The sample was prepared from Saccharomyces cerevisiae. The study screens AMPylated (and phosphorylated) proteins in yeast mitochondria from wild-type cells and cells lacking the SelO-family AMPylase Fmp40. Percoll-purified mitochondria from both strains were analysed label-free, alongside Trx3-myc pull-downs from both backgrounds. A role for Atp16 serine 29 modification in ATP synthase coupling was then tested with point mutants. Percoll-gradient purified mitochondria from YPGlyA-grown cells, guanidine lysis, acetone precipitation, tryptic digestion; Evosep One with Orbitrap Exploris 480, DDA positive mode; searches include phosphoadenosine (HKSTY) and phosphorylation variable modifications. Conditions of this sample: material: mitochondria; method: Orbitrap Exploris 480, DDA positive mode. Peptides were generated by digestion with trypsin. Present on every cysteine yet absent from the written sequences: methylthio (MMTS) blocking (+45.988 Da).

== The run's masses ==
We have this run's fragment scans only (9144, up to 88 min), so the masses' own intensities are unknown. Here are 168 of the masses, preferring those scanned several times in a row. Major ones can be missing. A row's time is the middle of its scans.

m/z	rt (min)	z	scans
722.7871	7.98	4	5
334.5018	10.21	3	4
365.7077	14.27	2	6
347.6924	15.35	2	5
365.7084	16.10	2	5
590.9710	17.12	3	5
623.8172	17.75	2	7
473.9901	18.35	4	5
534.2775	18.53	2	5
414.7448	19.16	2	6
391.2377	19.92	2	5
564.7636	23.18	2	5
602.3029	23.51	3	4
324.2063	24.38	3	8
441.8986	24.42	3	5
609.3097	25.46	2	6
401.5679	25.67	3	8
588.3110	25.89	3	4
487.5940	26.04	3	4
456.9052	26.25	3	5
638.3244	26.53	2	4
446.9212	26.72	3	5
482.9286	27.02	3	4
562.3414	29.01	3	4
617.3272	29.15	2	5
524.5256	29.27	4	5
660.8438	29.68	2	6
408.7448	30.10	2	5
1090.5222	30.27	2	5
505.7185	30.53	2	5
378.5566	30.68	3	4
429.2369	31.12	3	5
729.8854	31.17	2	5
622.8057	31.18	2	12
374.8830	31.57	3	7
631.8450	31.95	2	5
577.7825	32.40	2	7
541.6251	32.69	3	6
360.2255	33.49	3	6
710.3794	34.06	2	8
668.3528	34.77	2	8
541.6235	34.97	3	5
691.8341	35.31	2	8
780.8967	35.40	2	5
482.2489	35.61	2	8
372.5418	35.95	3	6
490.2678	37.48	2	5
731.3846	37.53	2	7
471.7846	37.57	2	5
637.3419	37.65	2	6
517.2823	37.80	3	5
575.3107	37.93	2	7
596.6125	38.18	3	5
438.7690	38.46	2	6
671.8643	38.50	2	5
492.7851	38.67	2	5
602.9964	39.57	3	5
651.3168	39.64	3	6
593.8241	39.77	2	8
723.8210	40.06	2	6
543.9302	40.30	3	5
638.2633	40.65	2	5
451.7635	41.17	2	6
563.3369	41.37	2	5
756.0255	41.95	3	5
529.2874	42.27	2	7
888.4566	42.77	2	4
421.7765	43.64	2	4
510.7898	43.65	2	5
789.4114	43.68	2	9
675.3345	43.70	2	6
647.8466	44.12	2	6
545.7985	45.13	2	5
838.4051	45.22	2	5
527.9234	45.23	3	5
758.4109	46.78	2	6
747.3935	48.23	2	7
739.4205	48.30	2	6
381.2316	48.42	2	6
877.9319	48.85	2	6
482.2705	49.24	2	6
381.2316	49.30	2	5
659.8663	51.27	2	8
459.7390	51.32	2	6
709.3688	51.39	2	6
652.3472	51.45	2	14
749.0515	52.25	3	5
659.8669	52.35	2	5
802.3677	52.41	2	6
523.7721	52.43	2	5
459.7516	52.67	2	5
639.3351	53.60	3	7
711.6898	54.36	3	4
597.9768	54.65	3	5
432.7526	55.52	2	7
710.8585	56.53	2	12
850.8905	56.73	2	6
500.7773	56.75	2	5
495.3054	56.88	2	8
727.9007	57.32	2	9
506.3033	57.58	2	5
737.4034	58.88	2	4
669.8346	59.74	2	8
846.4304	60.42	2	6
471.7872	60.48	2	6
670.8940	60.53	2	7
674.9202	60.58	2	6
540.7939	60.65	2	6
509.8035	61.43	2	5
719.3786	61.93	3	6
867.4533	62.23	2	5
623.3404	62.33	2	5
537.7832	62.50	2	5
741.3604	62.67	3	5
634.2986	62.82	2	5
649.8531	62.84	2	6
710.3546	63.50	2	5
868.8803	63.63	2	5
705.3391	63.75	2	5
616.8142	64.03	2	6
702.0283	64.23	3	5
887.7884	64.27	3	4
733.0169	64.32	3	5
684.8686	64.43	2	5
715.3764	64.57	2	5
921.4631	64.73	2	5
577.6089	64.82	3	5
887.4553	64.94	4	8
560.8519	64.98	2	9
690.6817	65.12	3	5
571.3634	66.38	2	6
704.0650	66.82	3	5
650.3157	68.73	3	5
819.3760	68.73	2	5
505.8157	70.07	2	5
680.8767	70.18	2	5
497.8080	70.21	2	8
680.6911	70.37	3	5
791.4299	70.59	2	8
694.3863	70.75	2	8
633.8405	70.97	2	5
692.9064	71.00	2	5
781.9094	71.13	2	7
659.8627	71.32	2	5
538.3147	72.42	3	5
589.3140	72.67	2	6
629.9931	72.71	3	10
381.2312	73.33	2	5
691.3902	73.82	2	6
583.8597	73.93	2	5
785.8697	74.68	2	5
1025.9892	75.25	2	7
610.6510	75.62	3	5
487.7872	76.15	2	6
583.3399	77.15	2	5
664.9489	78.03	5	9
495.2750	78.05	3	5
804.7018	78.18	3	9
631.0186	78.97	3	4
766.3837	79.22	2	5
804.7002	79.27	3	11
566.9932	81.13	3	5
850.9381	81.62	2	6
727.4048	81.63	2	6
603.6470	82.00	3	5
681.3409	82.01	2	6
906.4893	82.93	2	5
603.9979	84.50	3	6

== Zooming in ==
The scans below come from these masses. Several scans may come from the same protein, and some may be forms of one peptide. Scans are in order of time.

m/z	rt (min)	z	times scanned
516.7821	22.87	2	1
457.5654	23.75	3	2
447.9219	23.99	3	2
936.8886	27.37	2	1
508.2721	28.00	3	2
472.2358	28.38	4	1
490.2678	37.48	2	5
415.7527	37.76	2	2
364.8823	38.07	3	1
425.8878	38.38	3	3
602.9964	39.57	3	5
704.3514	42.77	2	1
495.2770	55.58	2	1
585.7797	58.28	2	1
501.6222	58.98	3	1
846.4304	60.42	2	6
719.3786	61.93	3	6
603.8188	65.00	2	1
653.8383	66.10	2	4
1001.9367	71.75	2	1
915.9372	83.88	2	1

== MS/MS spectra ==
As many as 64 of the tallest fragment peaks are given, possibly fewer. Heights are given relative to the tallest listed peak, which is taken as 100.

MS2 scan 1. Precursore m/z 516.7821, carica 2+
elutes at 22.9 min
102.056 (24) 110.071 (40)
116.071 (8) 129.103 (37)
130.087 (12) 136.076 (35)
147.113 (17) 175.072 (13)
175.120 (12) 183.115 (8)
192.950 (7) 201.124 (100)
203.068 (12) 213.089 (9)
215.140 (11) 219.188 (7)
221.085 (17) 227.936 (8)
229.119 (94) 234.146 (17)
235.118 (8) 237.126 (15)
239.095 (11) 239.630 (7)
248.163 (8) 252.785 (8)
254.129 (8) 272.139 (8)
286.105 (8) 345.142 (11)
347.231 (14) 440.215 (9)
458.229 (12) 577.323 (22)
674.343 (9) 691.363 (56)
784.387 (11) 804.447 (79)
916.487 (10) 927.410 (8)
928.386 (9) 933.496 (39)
Peaks accounted for:
147.113  y1 +K
234.146  y2 +S
347.231  y3 +I
577.323  y5 +TE
691.363  y6 +N
804.447  y7 +I
933.496  y8 +E
229.119  b2 +VE
129.103  y1-H2O
130.087  y1-NH3
674.343  y6-NH3
201.124  a2
345.142  int NTE
458.229  int EINT
102.056  E immonium
First choice: VEINTEISK (0.99)

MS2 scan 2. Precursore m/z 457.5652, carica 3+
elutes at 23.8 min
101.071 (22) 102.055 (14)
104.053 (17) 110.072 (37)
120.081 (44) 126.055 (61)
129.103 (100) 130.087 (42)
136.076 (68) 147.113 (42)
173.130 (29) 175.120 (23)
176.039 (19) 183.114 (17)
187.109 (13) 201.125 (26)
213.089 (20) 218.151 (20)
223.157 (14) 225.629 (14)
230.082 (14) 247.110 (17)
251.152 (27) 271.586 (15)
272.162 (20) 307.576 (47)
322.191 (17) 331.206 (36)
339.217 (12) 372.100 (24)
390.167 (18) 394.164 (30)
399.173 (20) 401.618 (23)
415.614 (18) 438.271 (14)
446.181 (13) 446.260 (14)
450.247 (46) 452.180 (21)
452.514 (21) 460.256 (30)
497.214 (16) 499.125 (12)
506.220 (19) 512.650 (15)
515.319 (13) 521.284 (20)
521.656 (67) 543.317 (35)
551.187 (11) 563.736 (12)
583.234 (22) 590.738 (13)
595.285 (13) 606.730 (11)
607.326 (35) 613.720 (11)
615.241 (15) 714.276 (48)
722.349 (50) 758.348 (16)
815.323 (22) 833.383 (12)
Peaks accounted for: -
First choice: unknown

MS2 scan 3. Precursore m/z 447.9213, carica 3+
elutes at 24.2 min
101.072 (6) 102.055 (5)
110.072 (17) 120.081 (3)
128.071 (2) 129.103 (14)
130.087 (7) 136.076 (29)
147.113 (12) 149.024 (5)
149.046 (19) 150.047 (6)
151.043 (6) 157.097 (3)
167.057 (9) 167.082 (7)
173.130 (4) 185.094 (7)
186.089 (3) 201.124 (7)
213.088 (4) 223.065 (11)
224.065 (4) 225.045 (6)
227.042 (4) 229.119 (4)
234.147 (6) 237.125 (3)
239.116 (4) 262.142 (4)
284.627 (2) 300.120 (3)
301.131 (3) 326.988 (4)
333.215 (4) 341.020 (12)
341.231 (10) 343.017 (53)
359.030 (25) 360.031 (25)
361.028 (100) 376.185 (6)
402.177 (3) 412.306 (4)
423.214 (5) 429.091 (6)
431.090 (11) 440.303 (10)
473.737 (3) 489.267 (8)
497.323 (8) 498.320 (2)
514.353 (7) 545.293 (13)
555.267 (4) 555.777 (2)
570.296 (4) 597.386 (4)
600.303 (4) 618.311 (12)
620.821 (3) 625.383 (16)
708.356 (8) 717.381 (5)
Peaks accounted for:
147.113  y1 +K
262.142  y2 +D
376.185  y3 +N
489.267  y4 +I
618.311  y5 +E
717.381  y6 +V
341.231  b3 +RAL
440.303  b4 +V
497.323  b5 +G
625.383  b6 +Q
129.103  y1-H2O
130.087  y1-NH3
600.303  y5-H2O
412.306  a4
597.386  a6
101.072  Q immonium
102.055  E immonium
First choice: RALVGQVEINDK (0.99)

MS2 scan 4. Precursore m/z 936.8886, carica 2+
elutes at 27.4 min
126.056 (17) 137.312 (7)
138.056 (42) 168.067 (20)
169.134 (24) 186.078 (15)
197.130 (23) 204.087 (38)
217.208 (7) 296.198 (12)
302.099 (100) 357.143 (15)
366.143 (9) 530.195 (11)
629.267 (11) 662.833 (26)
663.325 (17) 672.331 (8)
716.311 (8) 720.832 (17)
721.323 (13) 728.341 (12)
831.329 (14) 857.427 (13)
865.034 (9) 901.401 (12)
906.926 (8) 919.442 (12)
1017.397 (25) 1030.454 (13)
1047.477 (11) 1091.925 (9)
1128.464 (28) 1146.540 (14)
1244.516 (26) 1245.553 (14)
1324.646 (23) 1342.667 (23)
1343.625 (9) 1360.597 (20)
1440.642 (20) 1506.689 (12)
Peaks accounted for: -
First choice: no peptide assigned

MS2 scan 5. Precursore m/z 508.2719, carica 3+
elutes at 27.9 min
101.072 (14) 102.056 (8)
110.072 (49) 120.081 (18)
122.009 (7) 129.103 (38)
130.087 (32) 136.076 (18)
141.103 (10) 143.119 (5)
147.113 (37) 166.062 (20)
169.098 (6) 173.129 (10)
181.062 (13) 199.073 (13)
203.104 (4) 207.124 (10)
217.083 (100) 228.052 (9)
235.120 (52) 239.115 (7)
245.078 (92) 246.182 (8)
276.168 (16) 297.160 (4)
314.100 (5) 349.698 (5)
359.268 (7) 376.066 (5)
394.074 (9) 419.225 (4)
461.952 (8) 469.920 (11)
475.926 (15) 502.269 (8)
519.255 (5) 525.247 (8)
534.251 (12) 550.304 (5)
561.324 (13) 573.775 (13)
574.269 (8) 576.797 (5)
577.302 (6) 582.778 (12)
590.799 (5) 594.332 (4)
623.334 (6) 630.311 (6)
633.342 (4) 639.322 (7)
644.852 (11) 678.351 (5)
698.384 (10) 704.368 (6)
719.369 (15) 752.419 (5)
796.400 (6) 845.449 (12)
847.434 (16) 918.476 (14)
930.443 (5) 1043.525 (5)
Peaks accounted for:
147.113  y1 +K
246.182  y2 +V
359.268  y3 +L
561.324  y5 +SD
698.384  y6 +H
349.698  y6++
845.449  y7 +F
594.332  y10++ +TLQ
644.852  y11++ +T
475.926  y12+++ +H
235.120  b2 +PH
550.304  b5 +TTL
678.351  b6 +Q
582.778  b10++
639.322  b11++ +L
129.103  y1-H2O
130.087  y1-NH3
704.368  y12-H2O++
573.775  b10-H2O++
574.269  b10-NH3++
630.311  b11-H2O++
207.124  a2
502.269  p-H2O+++
101.072  Q immonium
110.072  H immonium
120.081  F immonium
First choice: PHTTLQFHSDLVK (0.99)

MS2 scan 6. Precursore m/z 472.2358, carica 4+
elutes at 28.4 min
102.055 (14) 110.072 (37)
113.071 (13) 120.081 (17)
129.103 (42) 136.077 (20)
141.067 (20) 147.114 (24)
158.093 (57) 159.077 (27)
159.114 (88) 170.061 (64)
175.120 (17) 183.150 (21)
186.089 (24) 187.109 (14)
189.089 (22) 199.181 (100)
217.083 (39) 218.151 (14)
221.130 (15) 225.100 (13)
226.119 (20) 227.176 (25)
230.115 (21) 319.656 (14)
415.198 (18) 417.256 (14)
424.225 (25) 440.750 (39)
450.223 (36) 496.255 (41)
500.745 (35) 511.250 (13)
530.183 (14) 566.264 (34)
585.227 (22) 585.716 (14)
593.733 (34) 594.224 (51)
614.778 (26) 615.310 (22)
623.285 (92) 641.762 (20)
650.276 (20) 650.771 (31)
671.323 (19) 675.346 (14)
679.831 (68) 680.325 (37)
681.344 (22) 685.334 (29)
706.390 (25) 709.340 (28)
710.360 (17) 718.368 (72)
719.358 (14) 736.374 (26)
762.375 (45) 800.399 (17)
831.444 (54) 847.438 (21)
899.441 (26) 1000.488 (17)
Peaks accounted for:
147.114  y1 +K
417.256  y3 +NR
675.346  y5 +EE
762.375  y6 +S
899.441  y7 +H
450.223  y7++
1000.488  y8 +T
500.745  y8++
566.264  y9++ +M
623.285  y10++ +N
679.831  y11++ +L
736.374  y12++ +L
800.399  y14++ +GA
186.089  b2 +NA
415.198  b5 +TGA
129.103  y1-H2O
614.778  y10-NH3++
671.323  y11-NH3++
511.250  b6-NH3
158.093  a2
230.115  int ATG
102.055  E immonium
110.072  H immonium
First choice: NATGALLNMTHSEENRK (0.99)

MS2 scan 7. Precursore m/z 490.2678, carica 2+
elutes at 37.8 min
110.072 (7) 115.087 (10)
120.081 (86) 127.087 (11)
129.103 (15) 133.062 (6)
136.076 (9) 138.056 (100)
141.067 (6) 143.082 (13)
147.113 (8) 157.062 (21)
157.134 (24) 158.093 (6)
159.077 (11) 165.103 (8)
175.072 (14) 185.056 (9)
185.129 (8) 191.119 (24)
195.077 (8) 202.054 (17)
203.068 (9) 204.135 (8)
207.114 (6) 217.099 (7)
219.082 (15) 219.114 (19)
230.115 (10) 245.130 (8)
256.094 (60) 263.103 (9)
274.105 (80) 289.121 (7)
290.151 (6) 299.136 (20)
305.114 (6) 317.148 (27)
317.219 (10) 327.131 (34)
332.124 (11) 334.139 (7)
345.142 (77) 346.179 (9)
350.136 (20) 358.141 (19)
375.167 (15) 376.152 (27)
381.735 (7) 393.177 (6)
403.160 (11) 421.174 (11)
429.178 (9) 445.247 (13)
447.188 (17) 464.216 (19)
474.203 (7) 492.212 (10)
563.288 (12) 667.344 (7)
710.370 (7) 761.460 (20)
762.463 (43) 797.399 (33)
Peaks accounted for: -
First choice: unassigned

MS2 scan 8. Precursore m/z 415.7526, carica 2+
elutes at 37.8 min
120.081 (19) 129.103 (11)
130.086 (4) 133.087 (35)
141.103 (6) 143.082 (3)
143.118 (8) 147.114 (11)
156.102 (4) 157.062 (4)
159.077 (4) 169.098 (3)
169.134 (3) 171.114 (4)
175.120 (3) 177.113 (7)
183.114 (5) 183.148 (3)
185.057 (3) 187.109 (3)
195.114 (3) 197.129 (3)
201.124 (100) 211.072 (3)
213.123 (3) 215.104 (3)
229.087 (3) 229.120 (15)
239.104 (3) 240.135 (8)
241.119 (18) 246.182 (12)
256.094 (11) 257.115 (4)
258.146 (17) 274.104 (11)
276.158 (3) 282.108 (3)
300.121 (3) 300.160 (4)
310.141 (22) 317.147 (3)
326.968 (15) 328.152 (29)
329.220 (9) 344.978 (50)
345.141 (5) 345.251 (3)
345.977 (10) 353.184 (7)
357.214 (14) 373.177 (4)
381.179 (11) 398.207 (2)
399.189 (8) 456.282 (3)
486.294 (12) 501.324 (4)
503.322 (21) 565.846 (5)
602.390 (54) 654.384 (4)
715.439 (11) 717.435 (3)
Peaks accounted for:
147.114  y1 +K
246.182  y2 +V
345.251  y3 +V
503.322  y5 +SA
602.390  y6 +V
229.120  b2 +DI
129.103  y1-H2O
130.086  y1-NH3
486.294  y5-NH3
201.124  a2
240.135  int VSA-H2O
258.146  int VSA
357.214  int VSAV
First choice: DIVSAVVK (0.95)

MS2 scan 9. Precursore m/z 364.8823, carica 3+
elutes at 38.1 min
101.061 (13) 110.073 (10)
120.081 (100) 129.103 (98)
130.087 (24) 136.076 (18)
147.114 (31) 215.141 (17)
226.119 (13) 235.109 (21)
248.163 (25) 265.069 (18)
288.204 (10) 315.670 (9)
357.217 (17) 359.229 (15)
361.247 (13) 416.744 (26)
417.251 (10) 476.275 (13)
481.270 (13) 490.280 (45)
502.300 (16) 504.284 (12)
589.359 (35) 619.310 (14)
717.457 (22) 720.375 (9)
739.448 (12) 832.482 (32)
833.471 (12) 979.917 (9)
Peaks accounted for:
147.114  y1 +K
248.163  y2 +T
361.247  y3 +L
476.275  y4 +D
589.359  y5 +L
717.457  y6 +K
359.229  y6++
832.482  y7 +D
416.744  y7++
490.280  y8++ +F
504.284  b4
129.103  y1-H2O
130.087  y1-NH3
481.270  y8-H2O++
215.141  int LT
357.217  int DKL
120.081  F immonium
First choice: IFDKLDLTK (0.99)

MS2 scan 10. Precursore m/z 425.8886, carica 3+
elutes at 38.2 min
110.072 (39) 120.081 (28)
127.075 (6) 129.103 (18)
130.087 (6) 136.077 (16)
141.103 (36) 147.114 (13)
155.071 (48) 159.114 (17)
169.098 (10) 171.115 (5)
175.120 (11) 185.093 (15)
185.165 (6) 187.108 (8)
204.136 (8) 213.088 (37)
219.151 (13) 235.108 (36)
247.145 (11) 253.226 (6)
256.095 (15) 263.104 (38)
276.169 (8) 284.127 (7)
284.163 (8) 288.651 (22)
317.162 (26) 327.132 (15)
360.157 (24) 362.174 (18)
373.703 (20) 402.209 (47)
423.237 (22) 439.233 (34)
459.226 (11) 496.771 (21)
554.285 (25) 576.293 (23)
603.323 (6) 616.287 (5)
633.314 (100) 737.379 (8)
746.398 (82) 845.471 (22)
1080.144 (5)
Peaks accounted for:
175.120  y1 +R
276.169  y2 +T
439.233  y3 +Y
576.293  y4 +H
288.651  y4++
633.314  y5 +G
317.162  y5++
746.398  y6 +I
373.703  y6++
845.471  y7 +V
423.237  y7++
496.771  y8++ +F
554.285  y9++ +D
402.209  y10+++ +P
169.098  b2 +AP
284.127  b3 +D
616.287  y5-NH3
141.103  a2
171.115  int IG
185.093  int PD-CO
213.088  int PD
219.151  int FV-CO
235.108  int DF-CO
247.145  int FV
263.104  int DF
360.157  int PDF
362.174  int DFV
459.226  int PDFV
110.072  H immonium
120.081  F immonium
136.077  Y immonium
First choice: APDFVIGHYTR (0.99)

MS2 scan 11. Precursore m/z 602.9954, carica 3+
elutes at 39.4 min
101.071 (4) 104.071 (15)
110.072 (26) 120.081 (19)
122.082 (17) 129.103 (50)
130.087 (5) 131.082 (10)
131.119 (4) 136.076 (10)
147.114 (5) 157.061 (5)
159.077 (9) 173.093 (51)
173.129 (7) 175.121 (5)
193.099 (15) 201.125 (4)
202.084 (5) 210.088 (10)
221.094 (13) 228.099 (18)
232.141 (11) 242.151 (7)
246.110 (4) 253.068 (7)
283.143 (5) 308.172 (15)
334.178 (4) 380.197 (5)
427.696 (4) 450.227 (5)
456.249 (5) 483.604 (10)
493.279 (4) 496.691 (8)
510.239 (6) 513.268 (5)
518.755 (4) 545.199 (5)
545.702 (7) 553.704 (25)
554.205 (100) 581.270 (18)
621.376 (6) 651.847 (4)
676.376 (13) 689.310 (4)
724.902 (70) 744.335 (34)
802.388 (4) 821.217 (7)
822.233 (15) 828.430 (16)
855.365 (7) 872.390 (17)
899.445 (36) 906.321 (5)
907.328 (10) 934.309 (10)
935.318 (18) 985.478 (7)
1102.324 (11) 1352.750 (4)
Peaks accounted for: -
First choice: no peptide assigned

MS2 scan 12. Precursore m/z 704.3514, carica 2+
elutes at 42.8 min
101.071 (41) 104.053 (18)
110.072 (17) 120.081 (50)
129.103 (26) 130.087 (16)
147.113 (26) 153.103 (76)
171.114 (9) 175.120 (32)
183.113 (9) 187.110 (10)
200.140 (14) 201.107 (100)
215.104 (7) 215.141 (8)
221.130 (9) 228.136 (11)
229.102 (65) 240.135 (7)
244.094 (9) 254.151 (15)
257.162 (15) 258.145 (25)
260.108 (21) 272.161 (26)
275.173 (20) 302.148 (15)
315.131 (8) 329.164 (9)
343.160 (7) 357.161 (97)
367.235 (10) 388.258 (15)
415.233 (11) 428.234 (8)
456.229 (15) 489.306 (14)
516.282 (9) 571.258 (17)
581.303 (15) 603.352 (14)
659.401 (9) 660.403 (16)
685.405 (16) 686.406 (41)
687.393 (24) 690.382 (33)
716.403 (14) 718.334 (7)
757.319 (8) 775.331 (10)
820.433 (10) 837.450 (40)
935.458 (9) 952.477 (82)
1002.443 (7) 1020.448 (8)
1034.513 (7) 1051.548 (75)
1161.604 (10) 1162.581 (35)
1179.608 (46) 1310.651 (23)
Peaks accounted for:
147.113  y1 +K
275.173  y2 +Q
388.258  y3 +L
489.306  y4 +T
603.352  y5 +N
690.382  y6 +S
837.450  y7 +F
952.477  y8 +D
1051.548  y9 +V
1179.608  y10 +Q
1310.651  y11 +M
229.102  b2 +PM
357.161  b3 +Q
456.229  b4 +V
571.258  b5 +D
718.334  b6 +F
1020.448  b9 +SNT
129.103  y1-H2O
130.087  y1-NH3
257.162  y2-H2O
258.145  y2-NH3
935.458  y8-NH3
1034.513  y9-NH3
1161.604  y10-H2O
1162.581  y10-NH3
581.303  y10-H2O++
1002.443  b9-H2O
201.107  a2
329.164  a3
428.234  a4
187.110  int VD-CO
200.140  int QV-CO
215.104  int VD
215.141  int TL
228.136  int QV
260.108  int MQ
101.071  Q immonium
104.053  M immonium
120.081  F immonium
First choice: PMQVDFSNTLQK (0.99)

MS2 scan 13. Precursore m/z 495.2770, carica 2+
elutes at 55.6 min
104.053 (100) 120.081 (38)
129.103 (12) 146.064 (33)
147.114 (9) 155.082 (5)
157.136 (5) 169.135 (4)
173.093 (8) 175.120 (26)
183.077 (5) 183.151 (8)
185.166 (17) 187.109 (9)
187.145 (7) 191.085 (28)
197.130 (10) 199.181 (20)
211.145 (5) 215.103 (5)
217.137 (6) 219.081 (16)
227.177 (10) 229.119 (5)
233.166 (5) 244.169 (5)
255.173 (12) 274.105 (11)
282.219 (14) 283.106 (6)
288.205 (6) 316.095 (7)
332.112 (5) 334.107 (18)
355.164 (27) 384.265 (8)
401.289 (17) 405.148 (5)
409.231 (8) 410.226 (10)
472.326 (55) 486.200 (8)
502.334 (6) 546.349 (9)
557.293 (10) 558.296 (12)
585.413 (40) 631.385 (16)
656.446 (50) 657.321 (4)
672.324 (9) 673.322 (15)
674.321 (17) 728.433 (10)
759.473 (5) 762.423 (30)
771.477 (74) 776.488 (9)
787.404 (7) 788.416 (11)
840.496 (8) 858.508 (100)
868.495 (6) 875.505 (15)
Peaks accounted for:
175.120  y1 +R
288.205  y2 +L
401.289  y3 +L
472.326  y4 +A
585.413  y5 +L
656.446  y6 +A
771.477  y7 +D
858.508  y8 +S
219.081  b2 +MS
334.107  b3 +D
405.148  b4 +A
384.265  y3-NH3
840.496  y8-H2O
316.095  b3-H2O
191.085  a2
199.181  int LL-CO
227.177  int LL
274.105  int SDA
104.053  M immonium
First choice: MSDALALLR (0.99)

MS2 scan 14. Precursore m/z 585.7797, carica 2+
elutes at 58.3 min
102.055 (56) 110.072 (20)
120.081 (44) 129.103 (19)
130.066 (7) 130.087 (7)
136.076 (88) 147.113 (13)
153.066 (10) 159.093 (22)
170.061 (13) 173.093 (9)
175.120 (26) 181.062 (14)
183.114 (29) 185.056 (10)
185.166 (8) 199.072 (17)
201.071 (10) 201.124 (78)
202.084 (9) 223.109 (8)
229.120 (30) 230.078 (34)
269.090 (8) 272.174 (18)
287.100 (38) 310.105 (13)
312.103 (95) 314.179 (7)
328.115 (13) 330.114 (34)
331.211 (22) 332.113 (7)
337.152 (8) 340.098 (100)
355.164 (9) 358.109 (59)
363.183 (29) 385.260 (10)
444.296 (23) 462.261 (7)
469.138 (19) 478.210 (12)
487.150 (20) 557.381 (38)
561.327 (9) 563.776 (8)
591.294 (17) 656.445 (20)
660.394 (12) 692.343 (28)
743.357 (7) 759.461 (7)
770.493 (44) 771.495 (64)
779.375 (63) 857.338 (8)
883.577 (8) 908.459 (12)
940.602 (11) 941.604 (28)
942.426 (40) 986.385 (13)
Peaks accounted for:
175.120  y1 +R
363.183  y3 +GM
478.210  y4 +D
591.294  y5 +L
692.343  y6 +T
779.375  y7 +S
229.120  b2 +DL
201.124  a2
136.076  Y immonium
First choice: DLYSTLDGMR (0.90)

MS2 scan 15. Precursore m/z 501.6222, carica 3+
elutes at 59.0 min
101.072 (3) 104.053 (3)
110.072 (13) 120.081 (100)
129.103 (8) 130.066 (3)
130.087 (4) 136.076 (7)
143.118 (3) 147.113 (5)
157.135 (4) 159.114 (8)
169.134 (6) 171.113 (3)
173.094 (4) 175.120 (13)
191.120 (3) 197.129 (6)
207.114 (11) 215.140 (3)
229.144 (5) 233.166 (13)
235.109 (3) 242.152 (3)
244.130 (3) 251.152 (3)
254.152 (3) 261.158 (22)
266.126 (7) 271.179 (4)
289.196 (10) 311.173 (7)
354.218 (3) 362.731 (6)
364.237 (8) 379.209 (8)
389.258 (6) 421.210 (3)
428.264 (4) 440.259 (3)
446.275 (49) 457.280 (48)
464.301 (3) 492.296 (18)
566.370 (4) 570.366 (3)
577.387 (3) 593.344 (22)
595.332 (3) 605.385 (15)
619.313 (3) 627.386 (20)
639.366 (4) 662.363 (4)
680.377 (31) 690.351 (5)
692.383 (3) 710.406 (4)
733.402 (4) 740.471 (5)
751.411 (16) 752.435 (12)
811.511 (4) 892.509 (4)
Peaks accounted for:
175.120  y1 +R
446.275  y4 +GTI
593.344  y5 +F
680.377  y6 +S
751.411  y7 +A
364.237  b3 +ILH
492.296  b4 +Q
605.385  b5 +I
271.179  y2-NH3
428.264  y4-H2O
662.363  y6-H2O
733.402  y7-H2O
892.509  b8-H2O
464.301  a4
577.387  a5
197.129  int TI-H2O
207.114  int SF-CO
215.140  int TI
235.109  int SF
242.152  int QI
251.152  int LH
266.126  int HQ
379.209  int LHQ
101.072  Q immonium
110.072  H immonium
120.081  F immonium
First choice: ILHQIFASFGTIR (0.99)

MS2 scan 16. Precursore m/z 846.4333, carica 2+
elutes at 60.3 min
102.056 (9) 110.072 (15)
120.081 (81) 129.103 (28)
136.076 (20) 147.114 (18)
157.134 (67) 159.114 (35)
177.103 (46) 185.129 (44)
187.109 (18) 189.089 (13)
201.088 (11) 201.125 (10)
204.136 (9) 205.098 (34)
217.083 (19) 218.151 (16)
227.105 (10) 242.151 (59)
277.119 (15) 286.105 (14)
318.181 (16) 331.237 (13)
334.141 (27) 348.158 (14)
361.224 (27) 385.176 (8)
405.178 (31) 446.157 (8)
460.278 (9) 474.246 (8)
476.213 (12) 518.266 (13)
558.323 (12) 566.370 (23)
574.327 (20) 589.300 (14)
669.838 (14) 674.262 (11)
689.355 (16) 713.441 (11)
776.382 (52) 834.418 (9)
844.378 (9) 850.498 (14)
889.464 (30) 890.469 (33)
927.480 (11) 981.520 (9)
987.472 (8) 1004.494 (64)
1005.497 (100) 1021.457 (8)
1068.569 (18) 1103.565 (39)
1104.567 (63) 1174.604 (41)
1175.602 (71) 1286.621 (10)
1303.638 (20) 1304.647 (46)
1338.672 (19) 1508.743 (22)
Peaks accounted for: -
First choice: unidentified

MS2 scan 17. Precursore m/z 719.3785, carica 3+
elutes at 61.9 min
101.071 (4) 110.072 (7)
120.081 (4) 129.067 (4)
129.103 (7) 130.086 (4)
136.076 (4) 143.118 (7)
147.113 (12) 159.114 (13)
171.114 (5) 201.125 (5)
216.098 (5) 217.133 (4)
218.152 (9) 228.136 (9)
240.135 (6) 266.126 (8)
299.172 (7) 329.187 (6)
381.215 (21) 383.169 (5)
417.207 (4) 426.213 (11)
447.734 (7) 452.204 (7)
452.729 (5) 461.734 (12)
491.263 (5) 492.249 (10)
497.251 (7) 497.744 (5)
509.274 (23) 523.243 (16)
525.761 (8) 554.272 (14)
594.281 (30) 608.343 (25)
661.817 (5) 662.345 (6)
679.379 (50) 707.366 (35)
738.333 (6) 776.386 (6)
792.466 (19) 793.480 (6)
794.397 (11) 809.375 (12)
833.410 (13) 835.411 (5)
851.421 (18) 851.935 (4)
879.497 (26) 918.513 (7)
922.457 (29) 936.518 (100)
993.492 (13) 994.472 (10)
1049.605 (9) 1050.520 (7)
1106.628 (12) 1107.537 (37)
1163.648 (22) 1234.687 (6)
Peaks accounted for:
147.113  y1 +K
218.152  y2 +A
381.215  y3 +Y
509.274  y4 +Q
608.343  y5 +V
679.379  y6 +A
792.466  y7 +L
879.497  y8 +S
936.518  y9 +G
1049.605  y10 +L
1106.628  y11 +G
1163.648  y12 +G
1234.687  y13 +A
129.067  b2 +AG
266.126  b3 +H
452.204  b4 +W
523.243  b5 +A
594.281  b6 +A
707.366  b7 +I
794.397  b8 +S
851.421  b9 +G
426.213  b9++
922.457  b10 +A
461.734  b10++
993.492  b11 +A
497.251  b11++
1050.520  b12 +G
525.761  b12++
1107.537  b13 +G
554.272  b13++
129.103  y1-H2O
130.086  y1-NH3
201.125  y2-NH3
491.263  y4-H2O
492.249  y4-NH3
918.513  y9-H2O
776.386  b8-H2O
833.410  b9-H2O
417.207  b9-H2O++
452.729  b10-H2O++
101.071  a2
143.118  int GL-CO
171.114  int GL
216.098  int SGA
228.136  int VQ
299.172  int AVQ
110.072  H immonium
136.076  Y immonium
First choice: AGHWAAISGAAGGLGSLAVQYAK (0.99)

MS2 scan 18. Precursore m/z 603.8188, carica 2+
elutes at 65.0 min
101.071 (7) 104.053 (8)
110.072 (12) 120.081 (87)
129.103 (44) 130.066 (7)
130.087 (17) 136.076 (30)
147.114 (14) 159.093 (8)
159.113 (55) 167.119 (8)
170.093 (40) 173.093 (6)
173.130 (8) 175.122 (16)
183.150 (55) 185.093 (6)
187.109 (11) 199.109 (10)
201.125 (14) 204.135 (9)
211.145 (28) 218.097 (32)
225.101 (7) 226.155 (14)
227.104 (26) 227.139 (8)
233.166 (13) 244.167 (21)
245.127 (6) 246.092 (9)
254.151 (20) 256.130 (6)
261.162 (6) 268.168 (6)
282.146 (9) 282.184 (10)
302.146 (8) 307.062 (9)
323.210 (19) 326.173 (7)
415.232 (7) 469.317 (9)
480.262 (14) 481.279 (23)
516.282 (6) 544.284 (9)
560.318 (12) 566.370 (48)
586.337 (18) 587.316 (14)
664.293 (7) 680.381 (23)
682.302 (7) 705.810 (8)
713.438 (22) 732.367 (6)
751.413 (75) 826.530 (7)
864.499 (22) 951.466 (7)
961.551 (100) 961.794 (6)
Peaks accounted for:
175.122  y1 +R
480.262  y4 +FGT
680.381  y6 +SI
751.413  y7 +A
864.499  y8 +I
961.551  y9 +P
481.279  y9++
246.092  b2 +NM
218.097  a2
282.184  int PIA
104.053  M immonium
120.081  F immonium
First choice: NMPIASIFGTR (0.99)

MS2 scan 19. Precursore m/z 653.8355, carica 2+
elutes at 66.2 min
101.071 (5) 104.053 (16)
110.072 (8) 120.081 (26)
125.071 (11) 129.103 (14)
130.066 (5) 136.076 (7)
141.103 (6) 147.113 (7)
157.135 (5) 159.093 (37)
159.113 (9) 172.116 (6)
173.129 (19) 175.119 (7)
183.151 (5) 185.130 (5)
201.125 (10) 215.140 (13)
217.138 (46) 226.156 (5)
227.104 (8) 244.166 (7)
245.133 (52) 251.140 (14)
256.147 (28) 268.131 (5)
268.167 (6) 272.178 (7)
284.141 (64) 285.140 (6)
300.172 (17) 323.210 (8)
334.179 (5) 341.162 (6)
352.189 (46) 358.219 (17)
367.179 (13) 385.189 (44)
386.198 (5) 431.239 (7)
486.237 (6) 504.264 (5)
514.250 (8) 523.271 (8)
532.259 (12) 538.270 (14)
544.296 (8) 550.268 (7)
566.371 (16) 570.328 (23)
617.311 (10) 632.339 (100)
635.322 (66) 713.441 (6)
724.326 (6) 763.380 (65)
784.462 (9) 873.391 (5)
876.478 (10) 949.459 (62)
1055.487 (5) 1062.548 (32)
Peaks accounted for:
175.119  y1 +R
632.339  y6
763.380  y7 +M
949.459  y8 +W
1062.548  y9 +L
245.133  b2 +ML
358.219  b3 +L
544.296  b4 +W
217.138  a2
272.178  int LW-CO
300.172  int LW
104.053  M immonium
159.093  W immonium
First choice: MLLWMPSTTAR (0.99)

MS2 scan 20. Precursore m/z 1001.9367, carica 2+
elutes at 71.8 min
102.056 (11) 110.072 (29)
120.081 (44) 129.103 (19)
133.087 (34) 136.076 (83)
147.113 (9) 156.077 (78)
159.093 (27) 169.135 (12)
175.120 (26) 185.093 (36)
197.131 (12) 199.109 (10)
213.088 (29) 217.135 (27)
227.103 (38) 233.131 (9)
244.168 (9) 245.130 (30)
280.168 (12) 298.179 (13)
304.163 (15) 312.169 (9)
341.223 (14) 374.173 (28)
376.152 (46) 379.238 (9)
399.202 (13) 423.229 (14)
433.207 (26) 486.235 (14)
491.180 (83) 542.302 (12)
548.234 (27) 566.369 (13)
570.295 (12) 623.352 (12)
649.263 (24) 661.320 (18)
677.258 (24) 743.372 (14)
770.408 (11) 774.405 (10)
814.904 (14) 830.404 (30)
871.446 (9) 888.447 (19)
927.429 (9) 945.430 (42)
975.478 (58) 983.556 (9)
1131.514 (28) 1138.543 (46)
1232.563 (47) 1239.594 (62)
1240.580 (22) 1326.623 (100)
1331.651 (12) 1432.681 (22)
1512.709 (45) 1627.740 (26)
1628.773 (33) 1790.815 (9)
Peaks accounted for:
175.120  y1 +R
304.163  y2 +E
433.207  y3 +E
548.234  y4 +D
661.320  y5 +I
774.405  y6 +L
888.447  y7 +N
975.478  y8 +S
1138.543  y9 +Y
1239.594  y10 +T
1326.623  y11 +S
1512.709  y12 +W
1627.740  y13 +D
213.088  b2 +DP
376.152  b3 +Y
491.180  b4 +D
677.258  b5 +W
185.093  a2
649.263  a5
341.223  int NLI
102.056  E immonium
136.076  Y immonium
159.093  W immonium
First choice: DPYDWSTYSNLIDEER (0.99)

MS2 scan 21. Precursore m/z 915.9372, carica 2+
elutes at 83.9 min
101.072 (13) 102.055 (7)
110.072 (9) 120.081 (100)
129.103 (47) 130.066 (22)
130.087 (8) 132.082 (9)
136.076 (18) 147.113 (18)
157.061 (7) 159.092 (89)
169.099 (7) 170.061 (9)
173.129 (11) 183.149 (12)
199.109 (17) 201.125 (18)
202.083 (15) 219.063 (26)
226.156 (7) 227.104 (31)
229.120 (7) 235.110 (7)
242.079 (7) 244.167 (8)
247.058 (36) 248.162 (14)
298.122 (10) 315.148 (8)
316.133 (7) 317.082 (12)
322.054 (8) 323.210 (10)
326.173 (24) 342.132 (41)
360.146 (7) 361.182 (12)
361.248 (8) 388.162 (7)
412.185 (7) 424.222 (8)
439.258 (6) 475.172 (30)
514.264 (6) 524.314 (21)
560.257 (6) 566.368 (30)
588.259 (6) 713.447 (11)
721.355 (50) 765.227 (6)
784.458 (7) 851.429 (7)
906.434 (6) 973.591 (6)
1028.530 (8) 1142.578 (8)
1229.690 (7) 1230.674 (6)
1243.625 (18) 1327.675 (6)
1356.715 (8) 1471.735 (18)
Peaks accounted for:
147.113  y1 +K
248.162  y2 +T
361.248  y3 +L
524.314  y4 +Y
784.458  y6 +FI
1028.530  y8 +DE
1142.578  y9 +N
1243.625  y10 +T
1356.715  y11 +L
1471.735  y12 +D
247.058  b2 +CP
360.146  b3 +I
475.172  b4 +D
588.259  b5 +L
129.103  y1-H2O
130.087  y1-NH3
342.132  b3-H2O
219.063  a2
560.257  a5
326.173  int PID
424.222  int FIY
439.258  int PIDL
102.055  E immonium
120.081  F immonium
136.076  Y immonium
First choice: CPIDLTNDEFIYLTK (0.99)

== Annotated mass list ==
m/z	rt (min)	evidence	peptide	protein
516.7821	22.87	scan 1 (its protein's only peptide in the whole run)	VEINTEISK	PEP3 (rests on one peptide)
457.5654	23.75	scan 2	no label	-
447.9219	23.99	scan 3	RALVGQVEINDK	LEU9
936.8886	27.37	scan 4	no label	-
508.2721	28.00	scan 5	PHTTLQFHSDLVK	ATP11
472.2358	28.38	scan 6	NATGALLNMTHSEENRK	VAC8
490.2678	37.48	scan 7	no label	-
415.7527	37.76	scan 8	DIVSAVVK	ADH2
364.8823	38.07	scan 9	IFDKLDLTK	MTF1
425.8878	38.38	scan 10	APDFVIGHYTR	YOR385W
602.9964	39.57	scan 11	no label	-
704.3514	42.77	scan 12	PMQVDFSNTLQK	LEU9
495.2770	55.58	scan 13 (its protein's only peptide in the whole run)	MSDALALLR	PET122 (rests on one peptide)
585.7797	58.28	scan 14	DLYSTLDGMR	YOR385W
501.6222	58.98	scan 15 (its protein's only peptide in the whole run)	ILHQIFASFGTIR	MTQ1 (rests on one peptide)
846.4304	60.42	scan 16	no label	-
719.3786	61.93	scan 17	AGHWAAISGAAGGLGSLAVQYAK	ADH2
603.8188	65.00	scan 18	NMPIASIFGTR	YOR385W
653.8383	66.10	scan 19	MLLWMPSTTAR	MTF1
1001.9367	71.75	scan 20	DPYDWSTYSNLIDEER	MTF1
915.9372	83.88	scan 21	CPIDLTNDEFIYLTK	MTF1

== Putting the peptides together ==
- Scans 3 and 12: 2 peptides of 2-isopropylmalate synthase 2, mitochondrial (LEU9, Q12166). These scans cover residues 436-447 and 494-505 of its 604 residues.
- Scans 8 and 17: 2 peptides of Alcohol dehydrogenase 2 (ADH2, P00331). These scans cover residues 170-192 and 227-234 of its 348 residues.
- Scans 9, 19, 20 and 21: 4 peptides of Mitochondrial transcription factor 1 (MTF1, P14908). These scans cover residues 32-40, 101-116, 168-178 and 302-316 of its 341 residues.
- Scans 10, 14 and 18: 3 peptides of Uncharacterized protein YOR385W (YOR385W, Q08909). These scans cover residues 36-46, 172-181 and 223-233 of its 290 residues.